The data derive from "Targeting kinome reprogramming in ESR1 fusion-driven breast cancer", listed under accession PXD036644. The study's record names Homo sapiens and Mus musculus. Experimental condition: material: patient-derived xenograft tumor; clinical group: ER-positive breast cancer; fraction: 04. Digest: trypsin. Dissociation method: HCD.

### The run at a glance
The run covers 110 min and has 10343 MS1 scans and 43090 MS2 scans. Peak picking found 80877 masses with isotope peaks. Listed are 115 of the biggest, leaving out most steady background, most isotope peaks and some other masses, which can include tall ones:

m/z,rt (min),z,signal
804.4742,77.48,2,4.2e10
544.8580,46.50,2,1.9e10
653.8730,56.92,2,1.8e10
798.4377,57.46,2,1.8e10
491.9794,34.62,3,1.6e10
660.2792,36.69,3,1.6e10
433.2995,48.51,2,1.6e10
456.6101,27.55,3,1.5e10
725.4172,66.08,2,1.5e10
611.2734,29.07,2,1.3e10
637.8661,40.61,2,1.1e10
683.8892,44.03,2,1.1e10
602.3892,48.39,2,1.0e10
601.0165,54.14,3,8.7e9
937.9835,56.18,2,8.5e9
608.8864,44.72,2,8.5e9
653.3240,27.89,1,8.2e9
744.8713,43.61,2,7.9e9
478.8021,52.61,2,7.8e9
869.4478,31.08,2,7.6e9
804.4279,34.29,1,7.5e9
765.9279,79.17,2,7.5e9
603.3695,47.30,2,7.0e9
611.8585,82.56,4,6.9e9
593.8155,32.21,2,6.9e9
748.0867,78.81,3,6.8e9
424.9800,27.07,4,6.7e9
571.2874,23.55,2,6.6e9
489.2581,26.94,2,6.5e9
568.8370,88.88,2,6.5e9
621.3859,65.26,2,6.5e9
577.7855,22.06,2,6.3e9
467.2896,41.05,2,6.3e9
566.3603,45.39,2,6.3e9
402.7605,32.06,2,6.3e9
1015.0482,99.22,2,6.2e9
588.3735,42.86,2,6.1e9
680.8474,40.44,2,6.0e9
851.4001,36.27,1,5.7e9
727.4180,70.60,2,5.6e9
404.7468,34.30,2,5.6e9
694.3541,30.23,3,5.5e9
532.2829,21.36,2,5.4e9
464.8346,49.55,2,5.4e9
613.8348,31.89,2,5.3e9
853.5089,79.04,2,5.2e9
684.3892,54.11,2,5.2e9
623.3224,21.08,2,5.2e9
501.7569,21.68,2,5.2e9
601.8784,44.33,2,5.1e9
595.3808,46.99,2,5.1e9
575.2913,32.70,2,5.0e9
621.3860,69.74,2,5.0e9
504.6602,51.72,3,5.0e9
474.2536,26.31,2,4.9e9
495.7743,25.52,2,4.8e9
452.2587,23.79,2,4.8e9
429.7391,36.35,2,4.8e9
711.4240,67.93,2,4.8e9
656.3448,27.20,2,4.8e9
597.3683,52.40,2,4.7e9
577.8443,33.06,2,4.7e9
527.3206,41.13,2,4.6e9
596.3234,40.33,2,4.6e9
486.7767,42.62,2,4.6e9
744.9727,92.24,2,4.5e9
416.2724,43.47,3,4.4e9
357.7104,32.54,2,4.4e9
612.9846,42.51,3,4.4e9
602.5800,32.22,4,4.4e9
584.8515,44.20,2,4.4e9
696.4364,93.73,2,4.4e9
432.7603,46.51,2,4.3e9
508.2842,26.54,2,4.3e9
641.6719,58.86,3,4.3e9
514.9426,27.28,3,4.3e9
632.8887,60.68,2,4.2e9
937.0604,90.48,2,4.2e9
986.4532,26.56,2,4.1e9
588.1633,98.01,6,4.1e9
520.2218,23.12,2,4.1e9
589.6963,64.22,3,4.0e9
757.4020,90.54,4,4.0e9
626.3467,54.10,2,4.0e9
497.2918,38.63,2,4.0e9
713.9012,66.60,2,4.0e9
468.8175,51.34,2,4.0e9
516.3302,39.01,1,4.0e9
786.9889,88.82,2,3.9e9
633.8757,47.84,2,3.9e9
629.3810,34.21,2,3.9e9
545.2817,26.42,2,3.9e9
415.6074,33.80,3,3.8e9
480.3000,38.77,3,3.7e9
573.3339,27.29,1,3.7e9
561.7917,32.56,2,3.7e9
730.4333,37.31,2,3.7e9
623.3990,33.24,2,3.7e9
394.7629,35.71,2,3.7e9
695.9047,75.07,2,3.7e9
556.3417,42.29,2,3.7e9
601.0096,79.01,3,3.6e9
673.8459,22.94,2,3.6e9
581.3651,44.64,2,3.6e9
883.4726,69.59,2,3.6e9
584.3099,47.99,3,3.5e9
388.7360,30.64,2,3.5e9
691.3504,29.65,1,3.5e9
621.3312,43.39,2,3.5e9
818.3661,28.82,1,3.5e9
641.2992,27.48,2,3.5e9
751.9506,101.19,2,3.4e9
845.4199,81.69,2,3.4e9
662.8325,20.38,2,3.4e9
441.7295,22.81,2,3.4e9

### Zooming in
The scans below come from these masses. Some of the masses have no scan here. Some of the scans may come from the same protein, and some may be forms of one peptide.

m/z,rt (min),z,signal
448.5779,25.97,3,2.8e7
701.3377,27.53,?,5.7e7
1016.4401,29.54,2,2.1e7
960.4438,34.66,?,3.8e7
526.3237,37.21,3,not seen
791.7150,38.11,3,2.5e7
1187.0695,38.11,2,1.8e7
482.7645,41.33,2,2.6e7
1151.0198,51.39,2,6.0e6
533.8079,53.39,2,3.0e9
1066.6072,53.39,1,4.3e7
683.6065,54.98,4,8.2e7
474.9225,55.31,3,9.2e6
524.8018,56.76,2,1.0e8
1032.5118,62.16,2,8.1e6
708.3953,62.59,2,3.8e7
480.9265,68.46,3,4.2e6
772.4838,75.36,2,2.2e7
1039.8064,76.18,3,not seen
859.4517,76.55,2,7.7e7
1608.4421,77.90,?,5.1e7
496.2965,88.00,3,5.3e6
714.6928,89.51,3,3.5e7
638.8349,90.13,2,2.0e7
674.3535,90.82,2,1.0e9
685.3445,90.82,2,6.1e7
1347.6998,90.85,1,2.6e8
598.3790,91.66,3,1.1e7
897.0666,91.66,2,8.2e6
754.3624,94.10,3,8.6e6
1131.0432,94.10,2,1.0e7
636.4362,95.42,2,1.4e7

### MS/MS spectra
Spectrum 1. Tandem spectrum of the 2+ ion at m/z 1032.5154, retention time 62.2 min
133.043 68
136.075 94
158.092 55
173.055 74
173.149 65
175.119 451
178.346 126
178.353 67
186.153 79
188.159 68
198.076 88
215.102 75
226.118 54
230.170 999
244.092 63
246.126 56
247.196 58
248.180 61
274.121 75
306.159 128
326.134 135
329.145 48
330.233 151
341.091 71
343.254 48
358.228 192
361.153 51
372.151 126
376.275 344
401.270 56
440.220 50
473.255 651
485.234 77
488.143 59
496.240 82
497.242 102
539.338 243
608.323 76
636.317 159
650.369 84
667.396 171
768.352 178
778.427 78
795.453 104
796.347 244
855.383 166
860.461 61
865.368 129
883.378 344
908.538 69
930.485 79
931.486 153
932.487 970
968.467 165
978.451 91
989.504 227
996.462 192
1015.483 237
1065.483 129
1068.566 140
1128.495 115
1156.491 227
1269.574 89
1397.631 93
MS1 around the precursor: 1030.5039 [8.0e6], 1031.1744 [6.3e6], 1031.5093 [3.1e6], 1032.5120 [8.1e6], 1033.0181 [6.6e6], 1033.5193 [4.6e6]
Explained peaks: 376.275 y1 | 539.338 y2 | 667.396 y3 | 795.453 y4 | 908.538 y5 | 1068.566 y6 | 358.228 b1 | 473.255 b2 | 636.317 b3 | 796.347 b4 | 883.378 b5 | 996.462 b6 | 1156.491 b7 | 1269.574 b8 | 1397.631 b9 | 650.369 y3-NH3 | 778.427 y4-NH3 | 865.368 b5-H2O | 978.451 b6-H2O | 330.233 a1 | 608.323 a3 | 768.352 a4 | 855.383 a5 | 968.467 a6 | 1128.495 a7 | 361.153 internal C(cam)SI | 133.043 immonium C(cam) | 136.075 immonium Y | 230.170 tag ion
Candidates, best first:
#1 (tmt)-QDYC(cam)SIC(cam)LQQYK(tmt) - secure

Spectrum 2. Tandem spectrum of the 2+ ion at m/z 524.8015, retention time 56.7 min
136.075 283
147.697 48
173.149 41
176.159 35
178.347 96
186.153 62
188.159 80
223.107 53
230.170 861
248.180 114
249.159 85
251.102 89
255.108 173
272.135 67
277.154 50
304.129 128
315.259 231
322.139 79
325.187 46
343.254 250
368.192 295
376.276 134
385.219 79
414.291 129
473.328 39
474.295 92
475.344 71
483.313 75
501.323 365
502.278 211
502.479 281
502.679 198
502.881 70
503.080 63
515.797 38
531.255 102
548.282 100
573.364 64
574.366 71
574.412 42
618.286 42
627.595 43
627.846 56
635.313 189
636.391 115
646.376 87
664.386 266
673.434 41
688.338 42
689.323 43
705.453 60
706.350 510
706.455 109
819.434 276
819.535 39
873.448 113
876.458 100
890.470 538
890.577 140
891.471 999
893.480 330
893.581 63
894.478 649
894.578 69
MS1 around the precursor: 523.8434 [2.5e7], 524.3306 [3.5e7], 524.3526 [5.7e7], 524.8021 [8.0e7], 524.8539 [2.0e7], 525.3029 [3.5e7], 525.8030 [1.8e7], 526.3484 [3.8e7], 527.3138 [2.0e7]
Explained peaks: 272.135 y2 | 385.219 y3 | 548.282 y4 | 635.313 y5 | 706.350 y6 | 343.254 b1 | 414.291 b2 | 501.323 b3 | 664.386 b4 | 255.108 y2-NH3 | 368.192 y3-NH3 | 531.255 y4-NH3 | 618.286 y5-NH3 | 688.338 y6-H2O | 689.323 y6-NH3 | 483.313 b3-H2O | 646.376 b4-H2O | 315.259 a1 | 473.328 a3 | 636.391 a4 | 515.797 p-H2O^2 | 304.129 internal ASY-H2O | 322.139 internal ASY | 136.075 immonium Y | 230.170 tag ion
Candidates, best first:
#1 (tmt)-LASYLD(-h2o)R - probable

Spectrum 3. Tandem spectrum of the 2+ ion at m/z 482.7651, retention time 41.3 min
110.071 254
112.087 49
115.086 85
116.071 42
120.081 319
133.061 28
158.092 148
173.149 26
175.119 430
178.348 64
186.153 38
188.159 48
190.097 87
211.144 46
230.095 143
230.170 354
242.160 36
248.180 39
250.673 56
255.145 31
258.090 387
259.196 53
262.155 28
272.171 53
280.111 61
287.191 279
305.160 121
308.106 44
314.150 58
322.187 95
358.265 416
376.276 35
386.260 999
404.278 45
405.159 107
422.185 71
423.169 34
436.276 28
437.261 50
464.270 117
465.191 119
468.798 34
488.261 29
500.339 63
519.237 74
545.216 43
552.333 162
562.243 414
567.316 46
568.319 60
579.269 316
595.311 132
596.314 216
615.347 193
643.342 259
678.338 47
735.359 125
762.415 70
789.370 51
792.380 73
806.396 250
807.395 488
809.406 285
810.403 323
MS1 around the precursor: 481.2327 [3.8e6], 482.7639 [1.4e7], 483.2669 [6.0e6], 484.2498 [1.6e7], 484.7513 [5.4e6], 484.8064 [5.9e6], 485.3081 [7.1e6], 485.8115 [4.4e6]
Explained peaks: -
Candidates, best first: no confident match

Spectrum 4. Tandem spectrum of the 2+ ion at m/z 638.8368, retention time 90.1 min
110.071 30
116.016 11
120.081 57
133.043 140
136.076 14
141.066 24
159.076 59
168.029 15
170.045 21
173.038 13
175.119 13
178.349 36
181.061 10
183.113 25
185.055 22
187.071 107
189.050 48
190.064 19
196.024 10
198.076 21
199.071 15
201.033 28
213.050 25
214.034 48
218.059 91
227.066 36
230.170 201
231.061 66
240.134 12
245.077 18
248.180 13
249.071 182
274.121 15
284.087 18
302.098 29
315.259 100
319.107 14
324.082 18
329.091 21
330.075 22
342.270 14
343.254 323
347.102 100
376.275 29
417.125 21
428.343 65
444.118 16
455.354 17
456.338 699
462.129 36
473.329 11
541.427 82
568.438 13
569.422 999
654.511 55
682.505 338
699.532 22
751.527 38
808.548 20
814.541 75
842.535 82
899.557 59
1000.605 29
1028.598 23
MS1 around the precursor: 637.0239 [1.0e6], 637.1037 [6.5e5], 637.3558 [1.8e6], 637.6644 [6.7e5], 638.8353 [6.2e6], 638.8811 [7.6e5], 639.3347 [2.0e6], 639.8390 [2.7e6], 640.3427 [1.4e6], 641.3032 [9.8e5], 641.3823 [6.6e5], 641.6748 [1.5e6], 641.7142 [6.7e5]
Explained peaks: 249.071 y2 | 343.254 b1 | 456.338 b2 | 569.422 b3 | 682.505 b4 | 842.535 b5 | 899.557 b6 | 1028.598 b7 | 231.061 y2-H2O | 417.125 y4-H2O | 315.259 a1 | 428.343 a2 | 541.427 a3 | 654.511 a4 | 814.541 a5 | 1000.605 a7 | 159.076 internal GE-CO | 187.071 internal GE | 190.064 internal C(cam)G-CO | 218.059 internal C(cam)G | 227.066 internal ED-H2O | 245.077 internal ED | 274.121 internal LC(cam) | 284.087 internal GED-H2O | 302.098 internal GED | 329.091 internal C(cam)GE-H2O | 347.102 internal C(cam)GE | 462.129 internal C(cam)GED | 133.043 immonium C(cam) | 230.170 tag ion
Candidates, best first:
#1 (tmt)-LLLLC(cam)GEDD - secure

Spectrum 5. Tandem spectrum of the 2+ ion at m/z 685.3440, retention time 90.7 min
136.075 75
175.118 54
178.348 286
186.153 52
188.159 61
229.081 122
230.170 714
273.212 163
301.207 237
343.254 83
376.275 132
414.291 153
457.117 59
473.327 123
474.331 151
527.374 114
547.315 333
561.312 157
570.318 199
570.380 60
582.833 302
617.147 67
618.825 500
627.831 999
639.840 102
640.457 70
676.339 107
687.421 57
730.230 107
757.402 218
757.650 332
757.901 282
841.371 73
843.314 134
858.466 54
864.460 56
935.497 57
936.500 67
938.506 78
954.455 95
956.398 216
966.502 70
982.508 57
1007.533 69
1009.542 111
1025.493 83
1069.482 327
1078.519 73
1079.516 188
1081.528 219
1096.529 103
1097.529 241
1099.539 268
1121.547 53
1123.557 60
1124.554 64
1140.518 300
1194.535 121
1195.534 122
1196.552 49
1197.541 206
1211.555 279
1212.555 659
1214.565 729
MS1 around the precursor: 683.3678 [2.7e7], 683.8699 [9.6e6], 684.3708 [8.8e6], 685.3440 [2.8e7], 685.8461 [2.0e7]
Explained peaks: 457.117 y4 | 617.147 y5 | 730.230 y6 | 843.314 y7 | 956.398 y8 | 1069.482 y9 | 301.207 b1 | 414.291 b2 | 527.374 b3 | 640.457 b4 | 273.212 a1 | 676.339 p-H2O^2 | 230.170 tag ion
Candidates, best first:
#1 (tmt)-ALLLLC(cam)GEDD with a sodium ion in place of a proton (+21.982 Da) (unlocalised) - uncertain

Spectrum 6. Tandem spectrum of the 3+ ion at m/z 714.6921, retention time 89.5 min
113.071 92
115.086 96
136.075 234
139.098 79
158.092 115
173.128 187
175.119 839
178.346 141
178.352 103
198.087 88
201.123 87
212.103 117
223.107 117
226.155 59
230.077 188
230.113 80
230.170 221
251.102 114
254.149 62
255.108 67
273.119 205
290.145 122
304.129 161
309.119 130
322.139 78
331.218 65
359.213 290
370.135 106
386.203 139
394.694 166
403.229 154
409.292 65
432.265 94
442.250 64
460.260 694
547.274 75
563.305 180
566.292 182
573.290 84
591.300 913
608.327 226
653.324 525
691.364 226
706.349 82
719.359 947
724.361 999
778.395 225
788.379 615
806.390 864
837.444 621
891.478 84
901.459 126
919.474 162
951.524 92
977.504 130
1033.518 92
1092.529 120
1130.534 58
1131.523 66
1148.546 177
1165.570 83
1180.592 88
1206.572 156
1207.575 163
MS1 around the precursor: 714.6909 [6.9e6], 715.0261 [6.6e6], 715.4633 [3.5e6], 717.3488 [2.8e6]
Explained peaks: 175.119 y1 | 290.145 y2 | 403.229 y3 | 566.292 y4 | 653.324 y5 | 724.361 y6 | 837.444 y7 | 359.213 b1 | 460.260 b2 | 591.300 b3 | 719.359 b4 | 806.390 b5 | 919.474 b6 | 1033.518 b7 | 1148.546 b8 | 158.092 y1-NH3 | 273.119 y2-NH3 | 386.203 y3-NH3 | 706.349 y6-H2O | 442.250 b2-H2O | 573.290 b3-H2O | 788.379 b5-H2O | 901.459 b6-H2O | 1130.534 b8-H2O | 1131.523 b8-NH3 | 331.218 a1 | 432.265 a2 | 563.305 a3 | 691.364 a4 | 778.395 a5 | 891.478 a6 | 173.128 internal SL-CO | 201.123 internal SL | 223.107 internal SY-CO | 230.077 internal ND | 251.102 internal SY | 304.129 internal ASY-H2O | 322.139 internal ASY | 136.075 immonium Y | 230.170 tag ion
Candidates, best first:
#1 (tmt)-ETMQSLNDRLASYLDR as its M+1 isotope - favoured
#2 (tmt)-ETMQSLN(deam)DRLASYLDR - outside chance
The extra dalton could be deamidation or an isotope peak.

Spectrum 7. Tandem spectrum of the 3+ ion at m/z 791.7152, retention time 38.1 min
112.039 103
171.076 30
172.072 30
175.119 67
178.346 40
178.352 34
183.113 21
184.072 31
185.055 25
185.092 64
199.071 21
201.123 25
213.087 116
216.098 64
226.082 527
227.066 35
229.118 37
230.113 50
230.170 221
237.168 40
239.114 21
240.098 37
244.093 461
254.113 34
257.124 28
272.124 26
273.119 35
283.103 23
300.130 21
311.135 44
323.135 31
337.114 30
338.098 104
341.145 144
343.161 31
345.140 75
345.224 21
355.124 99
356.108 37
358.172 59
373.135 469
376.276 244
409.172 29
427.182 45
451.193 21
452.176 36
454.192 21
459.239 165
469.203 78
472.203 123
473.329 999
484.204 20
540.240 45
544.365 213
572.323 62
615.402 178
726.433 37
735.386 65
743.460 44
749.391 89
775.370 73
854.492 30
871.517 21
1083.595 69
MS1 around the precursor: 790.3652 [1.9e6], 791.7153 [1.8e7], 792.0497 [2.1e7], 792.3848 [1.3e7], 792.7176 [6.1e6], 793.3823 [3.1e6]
Explained peaks: 376.276 y1 | 473.329 y2 | 237.168 y2^2 | 544.365 y3 | 615.402 y4 | 743.460 y5 | 871.517 y6 | 1083.595 y8 | 244.093 b2 | 373.135 b3 | 472.203 b4 | 726.433 y5-NH3 | 854.492 y6-NH3 | 226.082 b2-H2O | 227.066 b2-NH3 | 355.124 b3-H2O | 356.108 b3-NH3 | 454.192 b4-H2O | 216.098 a2 | 345.140 a3 | 172.072 internal NG | 185.092 internal PD-CO | 201.123 internal EV-CO | 213.087 internal PD | 229.118 internal EV | 257.124 internal QQ | 273.119 internal TNG | 300.130 internal NGQ | 341.145 internal QPD | 343.161 internal NEV | 469.203 internal QPDQ | 540.240 internal PDQQA | 230.170 tag ion
Candidates, best first:
#1 (ac)-SNEVETSTTNGQPDQQAAPK(tmt) - secure

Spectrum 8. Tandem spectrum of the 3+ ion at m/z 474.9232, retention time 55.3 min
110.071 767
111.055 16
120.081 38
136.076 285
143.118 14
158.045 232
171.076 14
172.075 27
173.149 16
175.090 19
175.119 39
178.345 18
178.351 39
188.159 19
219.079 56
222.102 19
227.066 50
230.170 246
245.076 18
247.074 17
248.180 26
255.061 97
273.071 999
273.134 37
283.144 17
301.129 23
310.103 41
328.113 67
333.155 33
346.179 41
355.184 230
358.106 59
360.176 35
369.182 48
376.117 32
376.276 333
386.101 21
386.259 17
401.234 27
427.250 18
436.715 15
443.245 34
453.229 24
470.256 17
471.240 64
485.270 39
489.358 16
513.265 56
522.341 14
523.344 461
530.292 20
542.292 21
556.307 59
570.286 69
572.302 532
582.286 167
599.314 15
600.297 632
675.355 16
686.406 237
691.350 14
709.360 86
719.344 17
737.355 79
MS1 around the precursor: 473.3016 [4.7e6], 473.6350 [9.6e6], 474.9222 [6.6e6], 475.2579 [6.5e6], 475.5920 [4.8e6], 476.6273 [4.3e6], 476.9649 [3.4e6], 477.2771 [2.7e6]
Explained peaks: 376.276 y1 | 523.344 y2 | 686.406 y3 | 513.265 b2 | 600.297 b3 | 737.355 b4 | 369.182 b4^2 | 582.286 b3-H2O | 719.344 b4-H2O | 360.176 b4-H2O^2 | 485.270 a2 | 572.302 a3 | 709.360 a4 | 273.134 internal HY-CO | 301.129 internal HY | 110.071 immonium H | 120.081 immonium F | 136.076 immonium Y | 230.170 tag ion
Candidates, best first:
#1 (tmt)-D(-h2o)WSHYFK(tmt) - probable

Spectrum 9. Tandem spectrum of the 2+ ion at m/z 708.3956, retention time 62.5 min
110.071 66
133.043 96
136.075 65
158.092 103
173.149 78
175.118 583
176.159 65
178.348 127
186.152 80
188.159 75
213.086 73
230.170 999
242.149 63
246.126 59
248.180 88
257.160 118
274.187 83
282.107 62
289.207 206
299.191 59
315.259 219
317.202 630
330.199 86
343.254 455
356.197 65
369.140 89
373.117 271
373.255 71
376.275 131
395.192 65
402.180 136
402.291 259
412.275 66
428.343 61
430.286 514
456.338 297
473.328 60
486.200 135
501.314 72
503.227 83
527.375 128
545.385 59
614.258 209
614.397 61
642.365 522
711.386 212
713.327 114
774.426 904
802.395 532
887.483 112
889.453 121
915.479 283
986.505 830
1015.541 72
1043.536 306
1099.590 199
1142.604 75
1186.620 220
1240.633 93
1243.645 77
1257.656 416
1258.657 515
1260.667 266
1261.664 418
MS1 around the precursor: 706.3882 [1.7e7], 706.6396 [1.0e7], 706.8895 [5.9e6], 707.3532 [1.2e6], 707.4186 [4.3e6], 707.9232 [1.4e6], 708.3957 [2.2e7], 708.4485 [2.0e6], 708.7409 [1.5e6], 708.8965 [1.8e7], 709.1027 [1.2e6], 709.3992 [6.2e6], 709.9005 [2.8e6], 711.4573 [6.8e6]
Explained peaks: 175.118 y1 | 274.187 y2 | 373.255 y3 | 501.314 y4 | 614.397 y5 | 774.426 y6 | 889.453 y7 | 986.505 y8 | 1099.590 y9 | 317.202 b1 | 430.286 b2 | 642.365 b4 | 802.395 b5 | 915.479 b6 | 1043.536 b7 | 1142.604 b8 | 158.092 y1-NH3 | 257.160 y2-NH3 | 299.191 y5-NH3^2 | 412.275 b2-H2O | 289.207 a1 | 402.291 a2 | 887.483 a6 | 1015.541 a7 | 213.086 internal PD | 242.149 internal LQ | 373.117 internal PDC(cam) | 402.180 internal C(cam)LQ | 486.200 internal LPDC(cam) | 614.258 internal PDC(cam)LQ | 713.327 internal PDC(cam)LQV | 133.043 immonium C(cam) | 230.170 tag ion
Candidates, best first:
#1 (tmt)-SLPDC(cam)LQVVR - secure

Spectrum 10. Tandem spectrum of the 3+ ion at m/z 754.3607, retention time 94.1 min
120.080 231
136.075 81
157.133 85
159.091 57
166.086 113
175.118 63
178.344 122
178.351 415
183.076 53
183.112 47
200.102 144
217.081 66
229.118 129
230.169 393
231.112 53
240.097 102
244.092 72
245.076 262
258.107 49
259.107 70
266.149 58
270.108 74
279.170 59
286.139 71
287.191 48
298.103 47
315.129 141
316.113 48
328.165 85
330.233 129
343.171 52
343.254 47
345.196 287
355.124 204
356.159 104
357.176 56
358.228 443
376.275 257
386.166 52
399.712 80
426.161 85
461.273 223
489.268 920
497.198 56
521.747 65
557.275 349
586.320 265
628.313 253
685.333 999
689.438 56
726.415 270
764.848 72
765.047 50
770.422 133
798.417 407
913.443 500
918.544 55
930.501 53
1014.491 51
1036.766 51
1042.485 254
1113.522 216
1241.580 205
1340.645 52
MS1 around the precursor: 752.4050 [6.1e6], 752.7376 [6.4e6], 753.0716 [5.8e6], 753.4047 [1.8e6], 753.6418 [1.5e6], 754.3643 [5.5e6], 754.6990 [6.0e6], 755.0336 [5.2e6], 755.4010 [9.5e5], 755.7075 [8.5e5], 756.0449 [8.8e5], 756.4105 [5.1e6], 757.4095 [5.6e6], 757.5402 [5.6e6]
Explained peaks: 166.086 y1 | 279.170 y2 | 345.196 b1 | 557.275 b3 | 628.313 b4 | 685.333 b5 | 798.417 b6 | 913.443 b7 | 1042.485 b8 | 1113.522 b9 | 1241.580 b10 | 1340.645 b11 | 770.422 a6 | 1014.491 a8 | 244.092 internal DAG | 286.139 internal GID | 298.103 internal DEA-H2O | 315.129 internal QDA | 316.113 internal DEA | 357.176 internal QVE | 386.166 internal DAQA | 120.080 immonium F | 230.169 tag ion
Candidates, best first:
#1 (tmt)-DPDAGIDEAQVEQDAQALF - secure

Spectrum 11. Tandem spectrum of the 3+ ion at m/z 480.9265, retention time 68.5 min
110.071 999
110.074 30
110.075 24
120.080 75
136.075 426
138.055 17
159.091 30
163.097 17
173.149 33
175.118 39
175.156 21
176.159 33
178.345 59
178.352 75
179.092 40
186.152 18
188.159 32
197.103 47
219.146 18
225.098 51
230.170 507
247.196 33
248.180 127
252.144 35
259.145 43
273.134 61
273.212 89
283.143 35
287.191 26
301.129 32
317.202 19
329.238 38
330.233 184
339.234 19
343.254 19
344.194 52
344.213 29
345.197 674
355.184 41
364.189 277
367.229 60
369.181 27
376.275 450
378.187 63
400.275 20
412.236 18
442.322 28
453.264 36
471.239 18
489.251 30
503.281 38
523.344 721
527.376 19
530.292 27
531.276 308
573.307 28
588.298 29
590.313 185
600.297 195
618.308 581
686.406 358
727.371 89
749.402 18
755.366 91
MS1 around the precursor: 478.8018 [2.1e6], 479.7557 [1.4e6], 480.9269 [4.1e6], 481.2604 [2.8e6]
Against scan 8, this peptide measures about 18.01 Da heavier. Recurring here: that scan's y1, y2 and y3. Moved by the same mass, divided by the ion's charge: that scan's b2 to 531.276, b3 to 618.308, b4 to 755.366, b4^2 to 378.187.
Explained peaks: 376.275 y1 | 523.344 y2 | 686.406 y3 | 412.236 y4^2 | 345.197 b1 | 531.276 b2 | 618.308 b3 | 755.366 b4 | 378.187 b4^2 | 600.297 b3-H2O | 369.181 b4-H2O^2 | 317.202 a1 | 503.281 a2 | 590.313 a3 | 727.371 a4 | 197.103 internal SH-CO | 225.098 internal SH | 273.134 internal HY-CO | 301.129 internal HY | 110.071 immonium H | 120.080 immonium F | 136.075 immonium Y | 159.091 immonium W | 230.170 tag ion
Candidates, best first:
#1 (tmt)-DWSHYFK(tmt) - secure

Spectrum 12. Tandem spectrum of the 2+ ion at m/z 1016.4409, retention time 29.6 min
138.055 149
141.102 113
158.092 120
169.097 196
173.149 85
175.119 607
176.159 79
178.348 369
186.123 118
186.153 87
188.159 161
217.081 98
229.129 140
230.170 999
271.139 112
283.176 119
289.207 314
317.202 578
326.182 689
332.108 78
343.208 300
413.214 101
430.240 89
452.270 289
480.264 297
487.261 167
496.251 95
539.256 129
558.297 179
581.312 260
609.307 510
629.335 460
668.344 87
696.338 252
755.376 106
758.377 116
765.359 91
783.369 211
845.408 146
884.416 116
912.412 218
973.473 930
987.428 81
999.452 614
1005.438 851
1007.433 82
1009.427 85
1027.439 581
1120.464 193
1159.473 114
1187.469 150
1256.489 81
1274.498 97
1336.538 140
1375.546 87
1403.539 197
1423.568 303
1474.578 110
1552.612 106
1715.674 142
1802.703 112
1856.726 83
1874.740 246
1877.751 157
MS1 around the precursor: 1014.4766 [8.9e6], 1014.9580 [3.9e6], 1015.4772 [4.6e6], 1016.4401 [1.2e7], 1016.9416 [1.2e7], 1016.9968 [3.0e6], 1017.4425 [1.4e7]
Explained peaks: 175.119 y1 | 343.208 y3 | 430.240 y4 | 487.261 y5 | 558.297 y6 | 629.335 y7 | 758.377 y8 | 845.408 y9 | 1005.438 y10 | 1120.464 y11 | 1336.538 y13 | 1423.568 y14 | 1552.612 y15 | 1715.674 y16 | 317.202 b1 | 480.264 b2 | 609.307 b3 | 696.338 b4 | 783.369 b5 | 912.412 b6 | 1027.439 b7 | 1187.469 b8 | 1274.498 b9 | 1403.539 b10 | 1474.578 b11 | 158.092 y1-NH3 | 229.129 y2-NH3 | 326.182 y3-NH3 | 413.214 y4-NH3 | 987.428 y10-H2O | 765.359 b5-H2O | 1009.427 b7-H2O | 1256.489 b9-H2O | 289.207 a1 | 452.270 a2 | 581.312 a3 | 668.344 a4 | 755.376 a5 | 884.416 a6 | 1159.473 a8 | 1375.546 a10 | 1007.433 p-H2O^2 | 141.102 internal PA-CO | 169.097 internal PA | 217.081 internal ES | 332.108 internal SED | 230.170 tag ion
Candidates, best first:
#1 (tmt)-SYESSEDC(cam)SEAAGSPAR - secure

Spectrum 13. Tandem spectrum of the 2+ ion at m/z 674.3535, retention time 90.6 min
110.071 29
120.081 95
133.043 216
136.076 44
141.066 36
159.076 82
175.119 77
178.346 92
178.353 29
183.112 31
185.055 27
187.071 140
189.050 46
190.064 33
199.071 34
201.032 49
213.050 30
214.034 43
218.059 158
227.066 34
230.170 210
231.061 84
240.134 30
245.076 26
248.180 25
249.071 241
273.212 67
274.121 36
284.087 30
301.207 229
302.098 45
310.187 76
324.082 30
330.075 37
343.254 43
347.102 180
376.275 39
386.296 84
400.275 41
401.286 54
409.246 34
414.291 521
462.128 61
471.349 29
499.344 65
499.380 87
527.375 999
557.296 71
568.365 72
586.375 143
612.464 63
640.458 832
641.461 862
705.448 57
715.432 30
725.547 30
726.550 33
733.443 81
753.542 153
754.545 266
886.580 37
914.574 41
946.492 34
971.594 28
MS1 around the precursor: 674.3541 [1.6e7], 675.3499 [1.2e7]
Relative to scan 4, this peptide measures about 71.03 Da heavier. Shared peaks include that scan's y2. Moved by the same mass: scan 4's b1 to 414.291 (b2 here), b2 to 527.375 (b3 here), b3 to 640.458 (b4 here), b4 to 753.542 (b5 here).
Explained peaks: 249.071 y2 | 301.207 b1 | 414.291 b2 | 527.375 b3 | 640.458 b4 | 753.542 b5 | 231.061 y2-H2O | 273.212 a1 | 386.296 a2 | 499.380 a3 | 612.464 a4 | 725.547 a5 | 159.076 internal GE-CO | 187.071 internal GE | 190.064 internal C(cam)G-CO | 218.059 internal C(cam)G | 227.066 internal ED-H2O | 245.076 internal ED | 274.121 internal LC(cam) | 284.087 internal GED-H2O | 302.098 internal GED | 347.102 internal C(cam)GE | 462.128 internal C(cam)GED | 133.043 immonium C(cam) | 230.170 tag ion
Candidates, best first:
#1 (tmt)-ALLLLC(cam)GEDD - secure

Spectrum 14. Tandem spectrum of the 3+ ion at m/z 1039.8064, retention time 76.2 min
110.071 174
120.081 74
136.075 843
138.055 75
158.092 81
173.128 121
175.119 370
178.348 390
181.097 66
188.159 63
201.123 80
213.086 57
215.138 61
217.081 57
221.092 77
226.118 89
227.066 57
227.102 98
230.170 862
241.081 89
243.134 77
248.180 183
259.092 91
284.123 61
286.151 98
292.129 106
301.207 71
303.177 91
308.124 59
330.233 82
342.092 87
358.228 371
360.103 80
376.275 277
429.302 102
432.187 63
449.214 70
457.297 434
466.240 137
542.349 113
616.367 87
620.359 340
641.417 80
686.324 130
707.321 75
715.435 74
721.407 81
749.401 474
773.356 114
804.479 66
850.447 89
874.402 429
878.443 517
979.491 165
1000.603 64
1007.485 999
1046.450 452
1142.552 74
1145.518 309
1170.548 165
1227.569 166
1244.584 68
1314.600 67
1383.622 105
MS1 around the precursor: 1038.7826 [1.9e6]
Explained peaks: 175.119 y1 | 303.177 y2 | 466.240 y3 | 686.324 y5 | 773.356 y6 | 874.402 y7 | 1046.450 y9 | 1145.518 y10 | 1244.584 y11 | 358.228 b1 | 457.297 b2 | 620.359 b3 | 749.401 b4 | 878.443 b5 | 1007.485 b6 | 1170.548 b7 | 1227.569 b8 | 1314.600 b9 | 158.092 y1-NH3 | 286.151 y2-NH3 | 449.214 y3-NH3 | 1383.622 b10-H2O | 330.233 a1 | 429.302 a2 | 721.407 a4 | 850.447 a5 | 979.491 a6 | 1142.552 a7 | 173.128 internal SL-CO | 201.123 internal SL | 215.138 internal LE-CO | 217.081 internal DT | 221.092 internal YG | 241.081 internal EE-H2O | 243.134 internal LE | 259.092 internal EE | 292.129 internal YQ | 308.124 internal YGS | 342.092 internal EDD-H2O | 360.103 internal EDD | 136.075 immonium Y | 230.170 tag ion
Candidates, best first:
#1 (tmt)-QVYEEEYGSSLEDDVVGDTSGYYQR - secure

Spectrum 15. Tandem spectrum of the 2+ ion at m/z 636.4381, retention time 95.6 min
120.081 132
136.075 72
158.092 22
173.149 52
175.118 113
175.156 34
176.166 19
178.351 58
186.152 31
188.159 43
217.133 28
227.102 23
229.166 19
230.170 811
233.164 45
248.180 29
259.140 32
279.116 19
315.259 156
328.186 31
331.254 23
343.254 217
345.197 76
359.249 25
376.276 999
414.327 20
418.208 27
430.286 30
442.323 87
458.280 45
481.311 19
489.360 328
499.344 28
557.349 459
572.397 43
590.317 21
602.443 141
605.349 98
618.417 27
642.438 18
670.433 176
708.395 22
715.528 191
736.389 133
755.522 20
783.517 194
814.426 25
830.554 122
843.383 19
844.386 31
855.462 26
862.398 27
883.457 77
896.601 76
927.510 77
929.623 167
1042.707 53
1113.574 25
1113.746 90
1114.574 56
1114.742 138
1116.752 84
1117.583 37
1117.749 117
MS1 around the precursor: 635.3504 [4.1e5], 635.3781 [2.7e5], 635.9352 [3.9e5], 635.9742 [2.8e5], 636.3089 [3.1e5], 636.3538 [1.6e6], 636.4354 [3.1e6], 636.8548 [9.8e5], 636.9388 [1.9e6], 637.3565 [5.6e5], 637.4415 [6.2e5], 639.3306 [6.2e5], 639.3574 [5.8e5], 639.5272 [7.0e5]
Explained peaks: 376.276 y1 | 489.360 y2 | 602.443 y3 | 715.528 y4 | 830.554 y5 | 929.623 y6 | 343.254 b1 | 442.323 b2 | 557.349 b3 | 670.433 b4 | 783.517 b5 | 896.601 b6 | 359.249 y1-NH3 | 315.259 a1 | 414.327 a2 | 642.438 a4 | 755.522 a5 | 328.186 internal VDI | 230.170 tag ion
Candidates, best first:
#1 (tmt)-IVDILLK(tmt) - secure
Probable co-eluting peptide: (tmt)-DIFMFITR, charge 2, m/z 636.35; its peaks: 175.118 y1 | 458.280 b2 | 605.349 b3 | 736.389 b4 | 814.426 y6 | 883.457 b5 | 927.510 y7

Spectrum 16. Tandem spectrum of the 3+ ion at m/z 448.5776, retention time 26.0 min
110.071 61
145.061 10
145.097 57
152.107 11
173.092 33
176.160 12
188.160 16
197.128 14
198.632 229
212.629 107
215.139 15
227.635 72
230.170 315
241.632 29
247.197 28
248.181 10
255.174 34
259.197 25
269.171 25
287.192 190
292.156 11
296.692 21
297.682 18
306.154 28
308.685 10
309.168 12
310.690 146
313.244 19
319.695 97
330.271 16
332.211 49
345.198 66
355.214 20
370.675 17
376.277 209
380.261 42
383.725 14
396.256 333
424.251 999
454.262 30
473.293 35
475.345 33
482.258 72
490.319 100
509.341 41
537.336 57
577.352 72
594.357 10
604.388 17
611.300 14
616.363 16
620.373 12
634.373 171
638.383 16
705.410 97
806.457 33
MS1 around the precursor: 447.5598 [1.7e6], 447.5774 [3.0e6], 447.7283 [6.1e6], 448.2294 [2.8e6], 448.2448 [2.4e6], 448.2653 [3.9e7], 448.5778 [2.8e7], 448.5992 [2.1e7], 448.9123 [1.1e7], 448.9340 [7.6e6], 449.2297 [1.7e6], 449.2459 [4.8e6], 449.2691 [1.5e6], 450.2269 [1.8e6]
Explained peaks: 376.277 y1 | 475.345 y2 | 604.388 y3 | 345.198 b1 | 482.258 b2 | 241.632 b2^2 | 611.300 b3 | 306.154 b3^2 | 370.675 b4^2 | 454.262 a2 | 110.071 immonium H | 230.170 tag ion
Candidates, best first:
#1 (tmt)-N(deam)HEEEVK(tmt) - favoured

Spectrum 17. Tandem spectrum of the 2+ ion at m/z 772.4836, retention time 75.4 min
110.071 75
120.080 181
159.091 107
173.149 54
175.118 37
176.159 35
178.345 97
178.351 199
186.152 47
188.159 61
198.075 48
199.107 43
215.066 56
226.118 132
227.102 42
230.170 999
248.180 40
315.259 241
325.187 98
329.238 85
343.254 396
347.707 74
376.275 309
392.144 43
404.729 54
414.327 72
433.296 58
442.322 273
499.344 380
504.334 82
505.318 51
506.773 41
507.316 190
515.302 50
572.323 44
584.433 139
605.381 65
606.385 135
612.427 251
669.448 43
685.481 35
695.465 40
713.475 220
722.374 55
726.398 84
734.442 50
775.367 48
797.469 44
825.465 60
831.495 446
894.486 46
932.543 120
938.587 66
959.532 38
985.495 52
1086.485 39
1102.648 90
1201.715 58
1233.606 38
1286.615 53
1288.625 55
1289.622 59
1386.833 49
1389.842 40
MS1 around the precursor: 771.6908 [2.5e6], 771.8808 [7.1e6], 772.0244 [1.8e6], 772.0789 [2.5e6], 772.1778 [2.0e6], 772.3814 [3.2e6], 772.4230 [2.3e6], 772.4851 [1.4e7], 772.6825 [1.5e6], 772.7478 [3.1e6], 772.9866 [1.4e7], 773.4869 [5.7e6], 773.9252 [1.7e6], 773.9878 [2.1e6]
Explained peaks: 376.275 y1 | 507.316 y2 | 606.385 y3 | 734.442 y4 | 831.495 y5 | 932.543 y6 | 1102.648 y8 | 1201.715 y9 | 343.254 b1 | 442.322 b2 | 499.344 b3 | 612.427 b4 | 713.475 b5 | 938.587 b7 | 695.465 b5-H2O | 315.259 a1 | 414.327 a2 | 584.433 a4 | 685.481 a5 | 199.107 internal TP | 226.118 internal PQ | 325.187 internal PQV | 230.170 tag ion
Candidates, best first:
#1 (tmt)-LVGITPQVMK(tmt) - secure
Probable co-eluting peptide: (tmt)-VGEGPGVC(cam)WLAPEQTAGK(tmt), charge 3, m/z 772.08; its peaks: 433.296 y2 | 504.334 y3 | 515.302 b3 | 572.323 b4 | 605.381 y4 | 726.398 b6 | 825.465 b7 | 959.532 y7 | 985.495 b8

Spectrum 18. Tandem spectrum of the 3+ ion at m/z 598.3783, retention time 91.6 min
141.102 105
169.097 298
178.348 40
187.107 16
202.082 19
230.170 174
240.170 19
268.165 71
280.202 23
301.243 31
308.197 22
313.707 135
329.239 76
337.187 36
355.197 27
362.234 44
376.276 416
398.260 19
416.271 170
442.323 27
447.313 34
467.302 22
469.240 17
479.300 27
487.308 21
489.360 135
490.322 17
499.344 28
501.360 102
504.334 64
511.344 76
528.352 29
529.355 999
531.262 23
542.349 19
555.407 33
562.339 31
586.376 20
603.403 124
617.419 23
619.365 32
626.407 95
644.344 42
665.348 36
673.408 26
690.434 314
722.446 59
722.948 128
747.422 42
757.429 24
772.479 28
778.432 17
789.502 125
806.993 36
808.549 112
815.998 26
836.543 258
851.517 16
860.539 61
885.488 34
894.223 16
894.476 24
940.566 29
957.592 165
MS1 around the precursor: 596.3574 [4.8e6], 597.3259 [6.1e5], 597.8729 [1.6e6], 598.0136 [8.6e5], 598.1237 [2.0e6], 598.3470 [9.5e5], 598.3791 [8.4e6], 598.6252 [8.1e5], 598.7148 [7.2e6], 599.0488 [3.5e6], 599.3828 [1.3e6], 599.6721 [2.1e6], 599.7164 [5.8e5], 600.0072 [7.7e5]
Explained peaks: 376.276 y1 | 489.360 y2 | 603.403 y3 | 690.434 y4 | 789.502 y5 | 860.539 y6 | 957.592 y7 | 479.300 y7^2 | 329.239 b1 | 416.271 b2 | 529.355 b3 | 626.407 b4 | 836.543 b6 | 586.376 y3-NH3 | 673.408 y4-NH3 | 772.479 y5-NH3 | 940.566 y7-NH3 | 398.260 b2-H2O | 511.344 b3-H2O | 301.243 a1 | 501.360 a3 | 808.549 a6 | 141.102 internal PA-CO | 169.097 internal PA | 187.107 internal VS | 202.082 internal SN | 268.165 internal PAV | 308.197 internal LPP | 355.197 internal PAVS | 469.240 internal PAVSN | 230.170 tag ion
Candidates, best first:
#1 (tmt)-VSLPPIPAVSNIK(tmt) - secure

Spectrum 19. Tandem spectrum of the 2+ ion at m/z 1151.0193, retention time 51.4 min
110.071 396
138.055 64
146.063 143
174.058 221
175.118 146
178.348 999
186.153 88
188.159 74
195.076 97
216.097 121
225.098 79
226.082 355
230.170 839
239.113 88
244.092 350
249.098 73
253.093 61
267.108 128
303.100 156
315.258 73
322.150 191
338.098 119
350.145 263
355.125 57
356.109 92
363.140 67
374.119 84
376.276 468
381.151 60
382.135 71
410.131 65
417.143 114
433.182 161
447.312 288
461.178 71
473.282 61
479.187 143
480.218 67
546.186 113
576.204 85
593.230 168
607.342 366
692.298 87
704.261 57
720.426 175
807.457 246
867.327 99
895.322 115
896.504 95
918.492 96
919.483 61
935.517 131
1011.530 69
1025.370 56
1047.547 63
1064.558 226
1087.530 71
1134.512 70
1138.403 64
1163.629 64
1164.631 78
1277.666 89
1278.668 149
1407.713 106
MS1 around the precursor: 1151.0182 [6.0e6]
Explained peaks: 376.276 y1 | 447.312 y2 | 607.342 y3 | 720.426 y4 | 807.457 y5 | 935.517 y6 | 1064.558 y7 | 1163.629 y8 | 1277.666 y9 | 174.058 b1 | 303.100 b2 | 417.143 b3 | 546.186 b4 | 895.322 b7 | 1138.403 b9 | 918.492 y6-NH3 | 146.063 a1 | 867.327 a7 | 350.145 internal PDH | 363.140 internal HEN-H2O | 381.151 internal HEN | 382.135 internal DHE | 479.187 internal EPDH | 480.218 internal HENV | 593.230 internal PDHEN | 692.298 internal PDHENV | 110.071 immonium H | 230.170 tag ion | 1164.631 y8+i
Candidates, best first:
#1 (ac)-MENEPDHENVEQSLC(cam)AK(tmt) - secure

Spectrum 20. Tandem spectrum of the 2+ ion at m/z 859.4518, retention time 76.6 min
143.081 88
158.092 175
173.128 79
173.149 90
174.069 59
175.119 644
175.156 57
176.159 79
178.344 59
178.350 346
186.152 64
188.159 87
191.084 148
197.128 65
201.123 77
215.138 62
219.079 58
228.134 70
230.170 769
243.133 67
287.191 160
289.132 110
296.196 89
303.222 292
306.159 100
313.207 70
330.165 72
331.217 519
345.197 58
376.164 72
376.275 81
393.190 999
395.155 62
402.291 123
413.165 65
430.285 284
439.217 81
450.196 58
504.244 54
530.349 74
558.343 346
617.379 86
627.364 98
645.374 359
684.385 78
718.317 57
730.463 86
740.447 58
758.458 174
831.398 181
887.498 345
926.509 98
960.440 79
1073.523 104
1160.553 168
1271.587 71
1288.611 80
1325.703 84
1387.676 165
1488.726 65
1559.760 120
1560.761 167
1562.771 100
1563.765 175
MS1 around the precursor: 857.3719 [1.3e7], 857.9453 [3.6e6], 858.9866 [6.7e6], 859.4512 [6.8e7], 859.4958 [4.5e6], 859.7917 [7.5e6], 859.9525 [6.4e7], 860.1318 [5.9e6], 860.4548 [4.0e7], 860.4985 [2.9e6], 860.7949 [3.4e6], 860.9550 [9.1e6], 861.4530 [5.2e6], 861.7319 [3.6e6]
Explained peaks: 175.119 y1 | 306.159 y2 | 393.190 y3 | 718.317 y6 | 831.398 y7 | 960.440 y8 | 1073.523 y9 | 1160.553 y10 | 1288.611 y11 | 1387.676 y12 | 331.217 b1 | 430.285 b2 | 558.343 b3 | 645.374 b4 | 758.458 b5 | 887.498 b6 | 1325.703 b10 | 158.092 y1-NH3 | 289.132 y2-NH3 | 376.164 y3-NH3 | 1271.587 y11-NH3 | 627.364 b4-H2O | 740.447 b5-H2O | 303.222 a1 | 402.291 a2 | 530.349 a3 | 617.379 a4 | 730.463 a5 | 173.128 internal SL-CO | 191.084 internal SM-CO | 201.123 internal SL | 215.138 internal LE-CO | 219.079 internal SM | 228.134 internal VQ | 243.133 internal LE | 330.165 internal SLE | 413.165 internal D(-h2o)LDS | 439.217 internal ID(-h2o)LD | 230.170 tag ion
Candidates, best first:
#1 (tmt)-TVQSLEID(-h2o)LDSMR - uncertain
#2 (tmt)-TVQSLEIDLD(-h2o)SMR - uncertain
These differ only in where the modification sits.

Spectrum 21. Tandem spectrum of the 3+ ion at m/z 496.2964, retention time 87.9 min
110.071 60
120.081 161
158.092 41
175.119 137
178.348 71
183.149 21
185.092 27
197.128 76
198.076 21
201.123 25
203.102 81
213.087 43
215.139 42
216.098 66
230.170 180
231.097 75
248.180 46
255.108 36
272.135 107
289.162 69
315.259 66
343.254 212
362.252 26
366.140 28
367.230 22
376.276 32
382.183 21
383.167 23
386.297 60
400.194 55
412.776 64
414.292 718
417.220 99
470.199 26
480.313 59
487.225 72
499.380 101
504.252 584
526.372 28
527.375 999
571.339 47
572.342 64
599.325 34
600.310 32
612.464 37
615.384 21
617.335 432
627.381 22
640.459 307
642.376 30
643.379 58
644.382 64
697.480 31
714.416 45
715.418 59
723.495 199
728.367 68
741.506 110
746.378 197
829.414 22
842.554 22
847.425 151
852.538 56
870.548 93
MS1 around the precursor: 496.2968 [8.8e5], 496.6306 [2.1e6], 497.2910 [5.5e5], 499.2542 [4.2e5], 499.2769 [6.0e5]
Explained peaks: 175.119 y1 | 289.162 y2 | 417.220 y3 | 504.252 y4 | 617.335 y5 | 746.378 y6 | 847.425 y7 | 343.254 b1 | 414.292 b2 | 527.375 b3 | 640.459 b4 | 741.506 b5 | 870.548 b6 | 158.092 y1-NH3 | 272.135 y2-NH3 | 400.194 y3-NH3 | 487.225 y4-NH3 | 599.325 y5-H2O | 600.310 y5-NH3 | 728.367 y6-H2O | 829.414 y7-H2O | 723.495 b5-H2O | 852.538 b6-H2O | 315.259 a1 | 386.297 a2 | 499.380 a3 | 612.464 a4 | 842.554 a6 | 197.128 internal LT-H2O | 201.123 internal LS | 203.102 internal TE-CO | 213.087 internal TE-H2O | 215.139 internal LT | 216.098 internal SQ | 231.097 internal TE | 230.170 tag ion
Candidates, best first:
#1 (tmt)-LALLTELSQNR - secure

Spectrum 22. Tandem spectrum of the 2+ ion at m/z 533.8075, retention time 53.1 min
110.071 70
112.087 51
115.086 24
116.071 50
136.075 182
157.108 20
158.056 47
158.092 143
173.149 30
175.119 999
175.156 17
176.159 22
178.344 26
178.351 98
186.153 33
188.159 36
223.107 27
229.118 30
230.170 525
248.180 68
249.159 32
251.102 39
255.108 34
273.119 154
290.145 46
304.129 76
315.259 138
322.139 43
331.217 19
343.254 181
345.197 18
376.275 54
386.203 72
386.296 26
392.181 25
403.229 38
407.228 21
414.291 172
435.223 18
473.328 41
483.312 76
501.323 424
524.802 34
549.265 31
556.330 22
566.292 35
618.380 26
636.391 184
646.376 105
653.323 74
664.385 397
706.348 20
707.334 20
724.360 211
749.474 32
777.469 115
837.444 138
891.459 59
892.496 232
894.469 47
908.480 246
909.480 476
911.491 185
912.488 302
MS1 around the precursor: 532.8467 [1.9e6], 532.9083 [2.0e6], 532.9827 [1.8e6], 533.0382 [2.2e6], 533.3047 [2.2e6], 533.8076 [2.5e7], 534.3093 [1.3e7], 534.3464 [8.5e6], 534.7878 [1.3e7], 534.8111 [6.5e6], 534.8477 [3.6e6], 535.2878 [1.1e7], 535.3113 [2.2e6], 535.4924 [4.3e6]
Against scan 2, this peptide measures about 18.01 Da heavier. Recurring here: that scan's b1, b2, b3 and b4. Moved by the same mass: that scan's y2 to 290.145, y3 to 403.229, y4 to 566.292, y5 to 653.323, y6 to 724.360.
Explained peaks: 175.119 y1 | 290.145 y2 | 403.229 y3 | 566.292 y4 | 653.323 y5 | 724.360 y6 | 343.254 b1 | 414.291 b2 | 501.323 b3 | 664.385 b4 | 777.469 b5 | 892.496 b6 | 157.108 y1-H2O | 158.092 y1-NH3 | 273.119 y2-NH3 | 386.203 y3-NH3 | 549.265 y4-NH3 | 706.348 y6-H2O | 707.334 y6-NH3 | 483.312 b3-H2O | 646.376 b4-H2O | 315.259 a1 | 386.296 a2 | 473.328 a3 | 636.391 a4 | 749.474 a5 | 524.802 p-H2O^2 | 223.107 internal SY-CO | 229.118 internal LD | 251.102 internal SY | 304.129 internal ASY-H2O | 322.139 internal ASY | 392.181 internal YLD | 435.223 internal ASYL | 112.087 immonium R-NH3 | 136.075 immonium Y | 230.170 tag ion
Candidates, best first:
#1 (tmt)-LASYLDR - secure

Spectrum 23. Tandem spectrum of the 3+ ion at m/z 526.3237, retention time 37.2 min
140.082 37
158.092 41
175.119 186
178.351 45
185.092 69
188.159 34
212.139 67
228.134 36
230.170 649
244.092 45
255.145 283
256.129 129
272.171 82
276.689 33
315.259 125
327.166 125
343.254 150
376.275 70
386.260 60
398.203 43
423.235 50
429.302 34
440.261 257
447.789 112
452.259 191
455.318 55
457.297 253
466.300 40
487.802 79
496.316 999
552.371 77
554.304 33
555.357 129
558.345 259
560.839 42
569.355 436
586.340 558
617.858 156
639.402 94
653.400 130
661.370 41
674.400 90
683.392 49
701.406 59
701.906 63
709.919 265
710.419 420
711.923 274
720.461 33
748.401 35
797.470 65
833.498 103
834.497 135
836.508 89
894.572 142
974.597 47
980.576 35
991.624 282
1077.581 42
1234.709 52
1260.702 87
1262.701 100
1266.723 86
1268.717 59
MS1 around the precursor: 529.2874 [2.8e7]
Explained peaks: 175.119 y1 | 272.171 y2 | 440.261 y4 | 894.572 y6 | 447.789 y6^2 | 991.624 y7 | 496.316 y7^2 | 560.839 y8^2 | 1234.709 y9 | 617.858 y9^2 | 343.254 b1 | 457.297 b2 | 586.340 b3 | 683.392 b4 | 569.355 b6^2 | 653.400 b8^2 | 158.092 y1-NH3 | 255.145 y2-NH3 | 423.235 y4-NH3 | 974.597 y7-NH3 | 487.802 y7-NH3^2 | 315.259 a1 | 429.302 a2 | 558.345 a3 | 244.092 internal NE | 455.318 internal PK(tmt) | 552.371 internal PPK(tmt) | 720.461 internal PPK(tmt)PA | 230.170 tag ion
Candidates, best first:
#1 (tmt)-INEPPK(tmt)PAPR - secure

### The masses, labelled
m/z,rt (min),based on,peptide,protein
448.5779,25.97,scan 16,(tmt)-N(deam)HEEEVK(tmt) (uncertain),"KRT18 (or a close relative), if the peptide is right"
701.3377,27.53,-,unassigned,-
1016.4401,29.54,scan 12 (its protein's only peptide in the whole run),(tmt)-SYESSEDC(cam)SEAAGSPAR,ALKBH5 (rests on one peptide)
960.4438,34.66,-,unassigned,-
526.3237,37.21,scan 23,(tmt)-INEPPK(tmt)PAPR,Dab2
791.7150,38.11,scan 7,(ac)-SNEVETSTTNGQPDQQAAPK(tmt),Dab2
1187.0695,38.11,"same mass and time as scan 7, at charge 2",(ac)-SNEVETSTTNGQPDQQAAPK(tmt),Dab2
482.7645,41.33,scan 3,unassigned,-
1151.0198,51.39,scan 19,(ac)-MENEPDHENVEQSLC(cam)AK(tmt),VPS8
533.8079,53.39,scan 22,(tmt)-LASYLDR,KRT18 (or a close relative)
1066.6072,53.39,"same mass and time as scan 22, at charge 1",(tmt)-LASYLDR,KRT18 (or a close relative)
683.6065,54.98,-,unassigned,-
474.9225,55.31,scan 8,(tmt)-D(-h2o)WSHYFK(tmt),KRT18 (or a close relative)
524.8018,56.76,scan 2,(tmt)-LASYLD(-h2o)R,KRT18 (or a close relative)
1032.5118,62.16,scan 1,(tmt)-QDYC(cam)SIC(cam)LQQYK(tmt),VPS8
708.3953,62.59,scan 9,(tmt)-SLPDC(cam)LQVVR,UBAP1
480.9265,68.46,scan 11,(tmt)-DWSHYFK(tmt),KRT18 (or a close relative)
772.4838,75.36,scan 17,(tmt)-LVGITPQVMK(tmt),VPS8
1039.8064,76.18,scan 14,(tmt)-QVYEEEYGSSLEDDVVGDTSGYYQR,ANXA5
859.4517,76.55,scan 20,(tmt)-TVQSLEID(-h2o)LDSMR (site uncertain),KRT18 (or a close relative)
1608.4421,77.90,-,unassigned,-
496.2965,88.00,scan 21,(tmt)-LALLTELSQNR,VPS8
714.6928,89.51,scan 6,(tmt)-ETMQSLNDRLASYLDR as its M+1 isotope (uncertain),KRT18 (or a close relative)
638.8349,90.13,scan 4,(tmt)-LLLLC(cam)GEDD,ANXA5
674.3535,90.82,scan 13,(tmt)-ALLLLC(cam)GEDD,ANXA5
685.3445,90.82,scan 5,(tmt)-ALLLLC(cam)GEDD with a sodium ion in place of a proton (+21.982 Da); the site is not settled (only a guess),"ANXA5, if the peptide is right"
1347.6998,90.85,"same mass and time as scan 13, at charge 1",(tmt)-ALLLLC(cam)GEDD,ANXA5
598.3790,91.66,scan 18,(tmt)-VSLPPIPAVSNIK(tmt),UBAP1
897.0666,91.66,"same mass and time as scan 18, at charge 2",(tmt)-VSLPPIPAVSNIK(tmt),UBAP1
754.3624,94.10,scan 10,(tmt)-DPDAGIDEAQVEQDAQALF,ANXA5
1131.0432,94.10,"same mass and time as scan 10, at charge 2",(tmt)-DPDAGIDEAQVEQDAQALF,ANXA5
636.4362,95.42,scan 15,(tmt)-IVDILLK(tmt),VPS8

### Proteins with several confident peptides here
- Scans 1, 15, 17, 19 and 21: 5 peptides of Vacuolar protein sorting-associated protein 8 homolog (VPS8, Q8N3P4, Homo sapiens). These scans cover residues 1-17, 628-637, 812-818, 1255-1266 and 1380-1390 of its 1428 residues.
- Scans 2, 6, 8, 11, 20 and 22: 4 peptides of Keratin, type I cytoskeletal 18 (KRT18, P05783, Homo sapiens). These scans cover residues 82-97, 125-131 and 302-314 of its 430 residues. Scan 16 may belong here too.
- Scans 4, 10, 13 and 14: 4 peptides of Annexin A5 (ANXA5, P08758, Homo sapiens). These scans cover residues 127-151, 162-180 and 311-320 of its 320 residues. Scan 5 may belong here too.
- Scans 7 and 23: 2 peptides of Disabled homolog 2 (Dab2, P98078, Mus musculus). These scans cover residues 2-21 and 709-718 of its 766 residues.
- Scans 9 and 18: 2 peptides of Ubiquitin-associated protein 1 (UBAP1, Q9NZ09, Homo sapiens). These scans cover residues 41-50 and 252-264 of its 502 residues.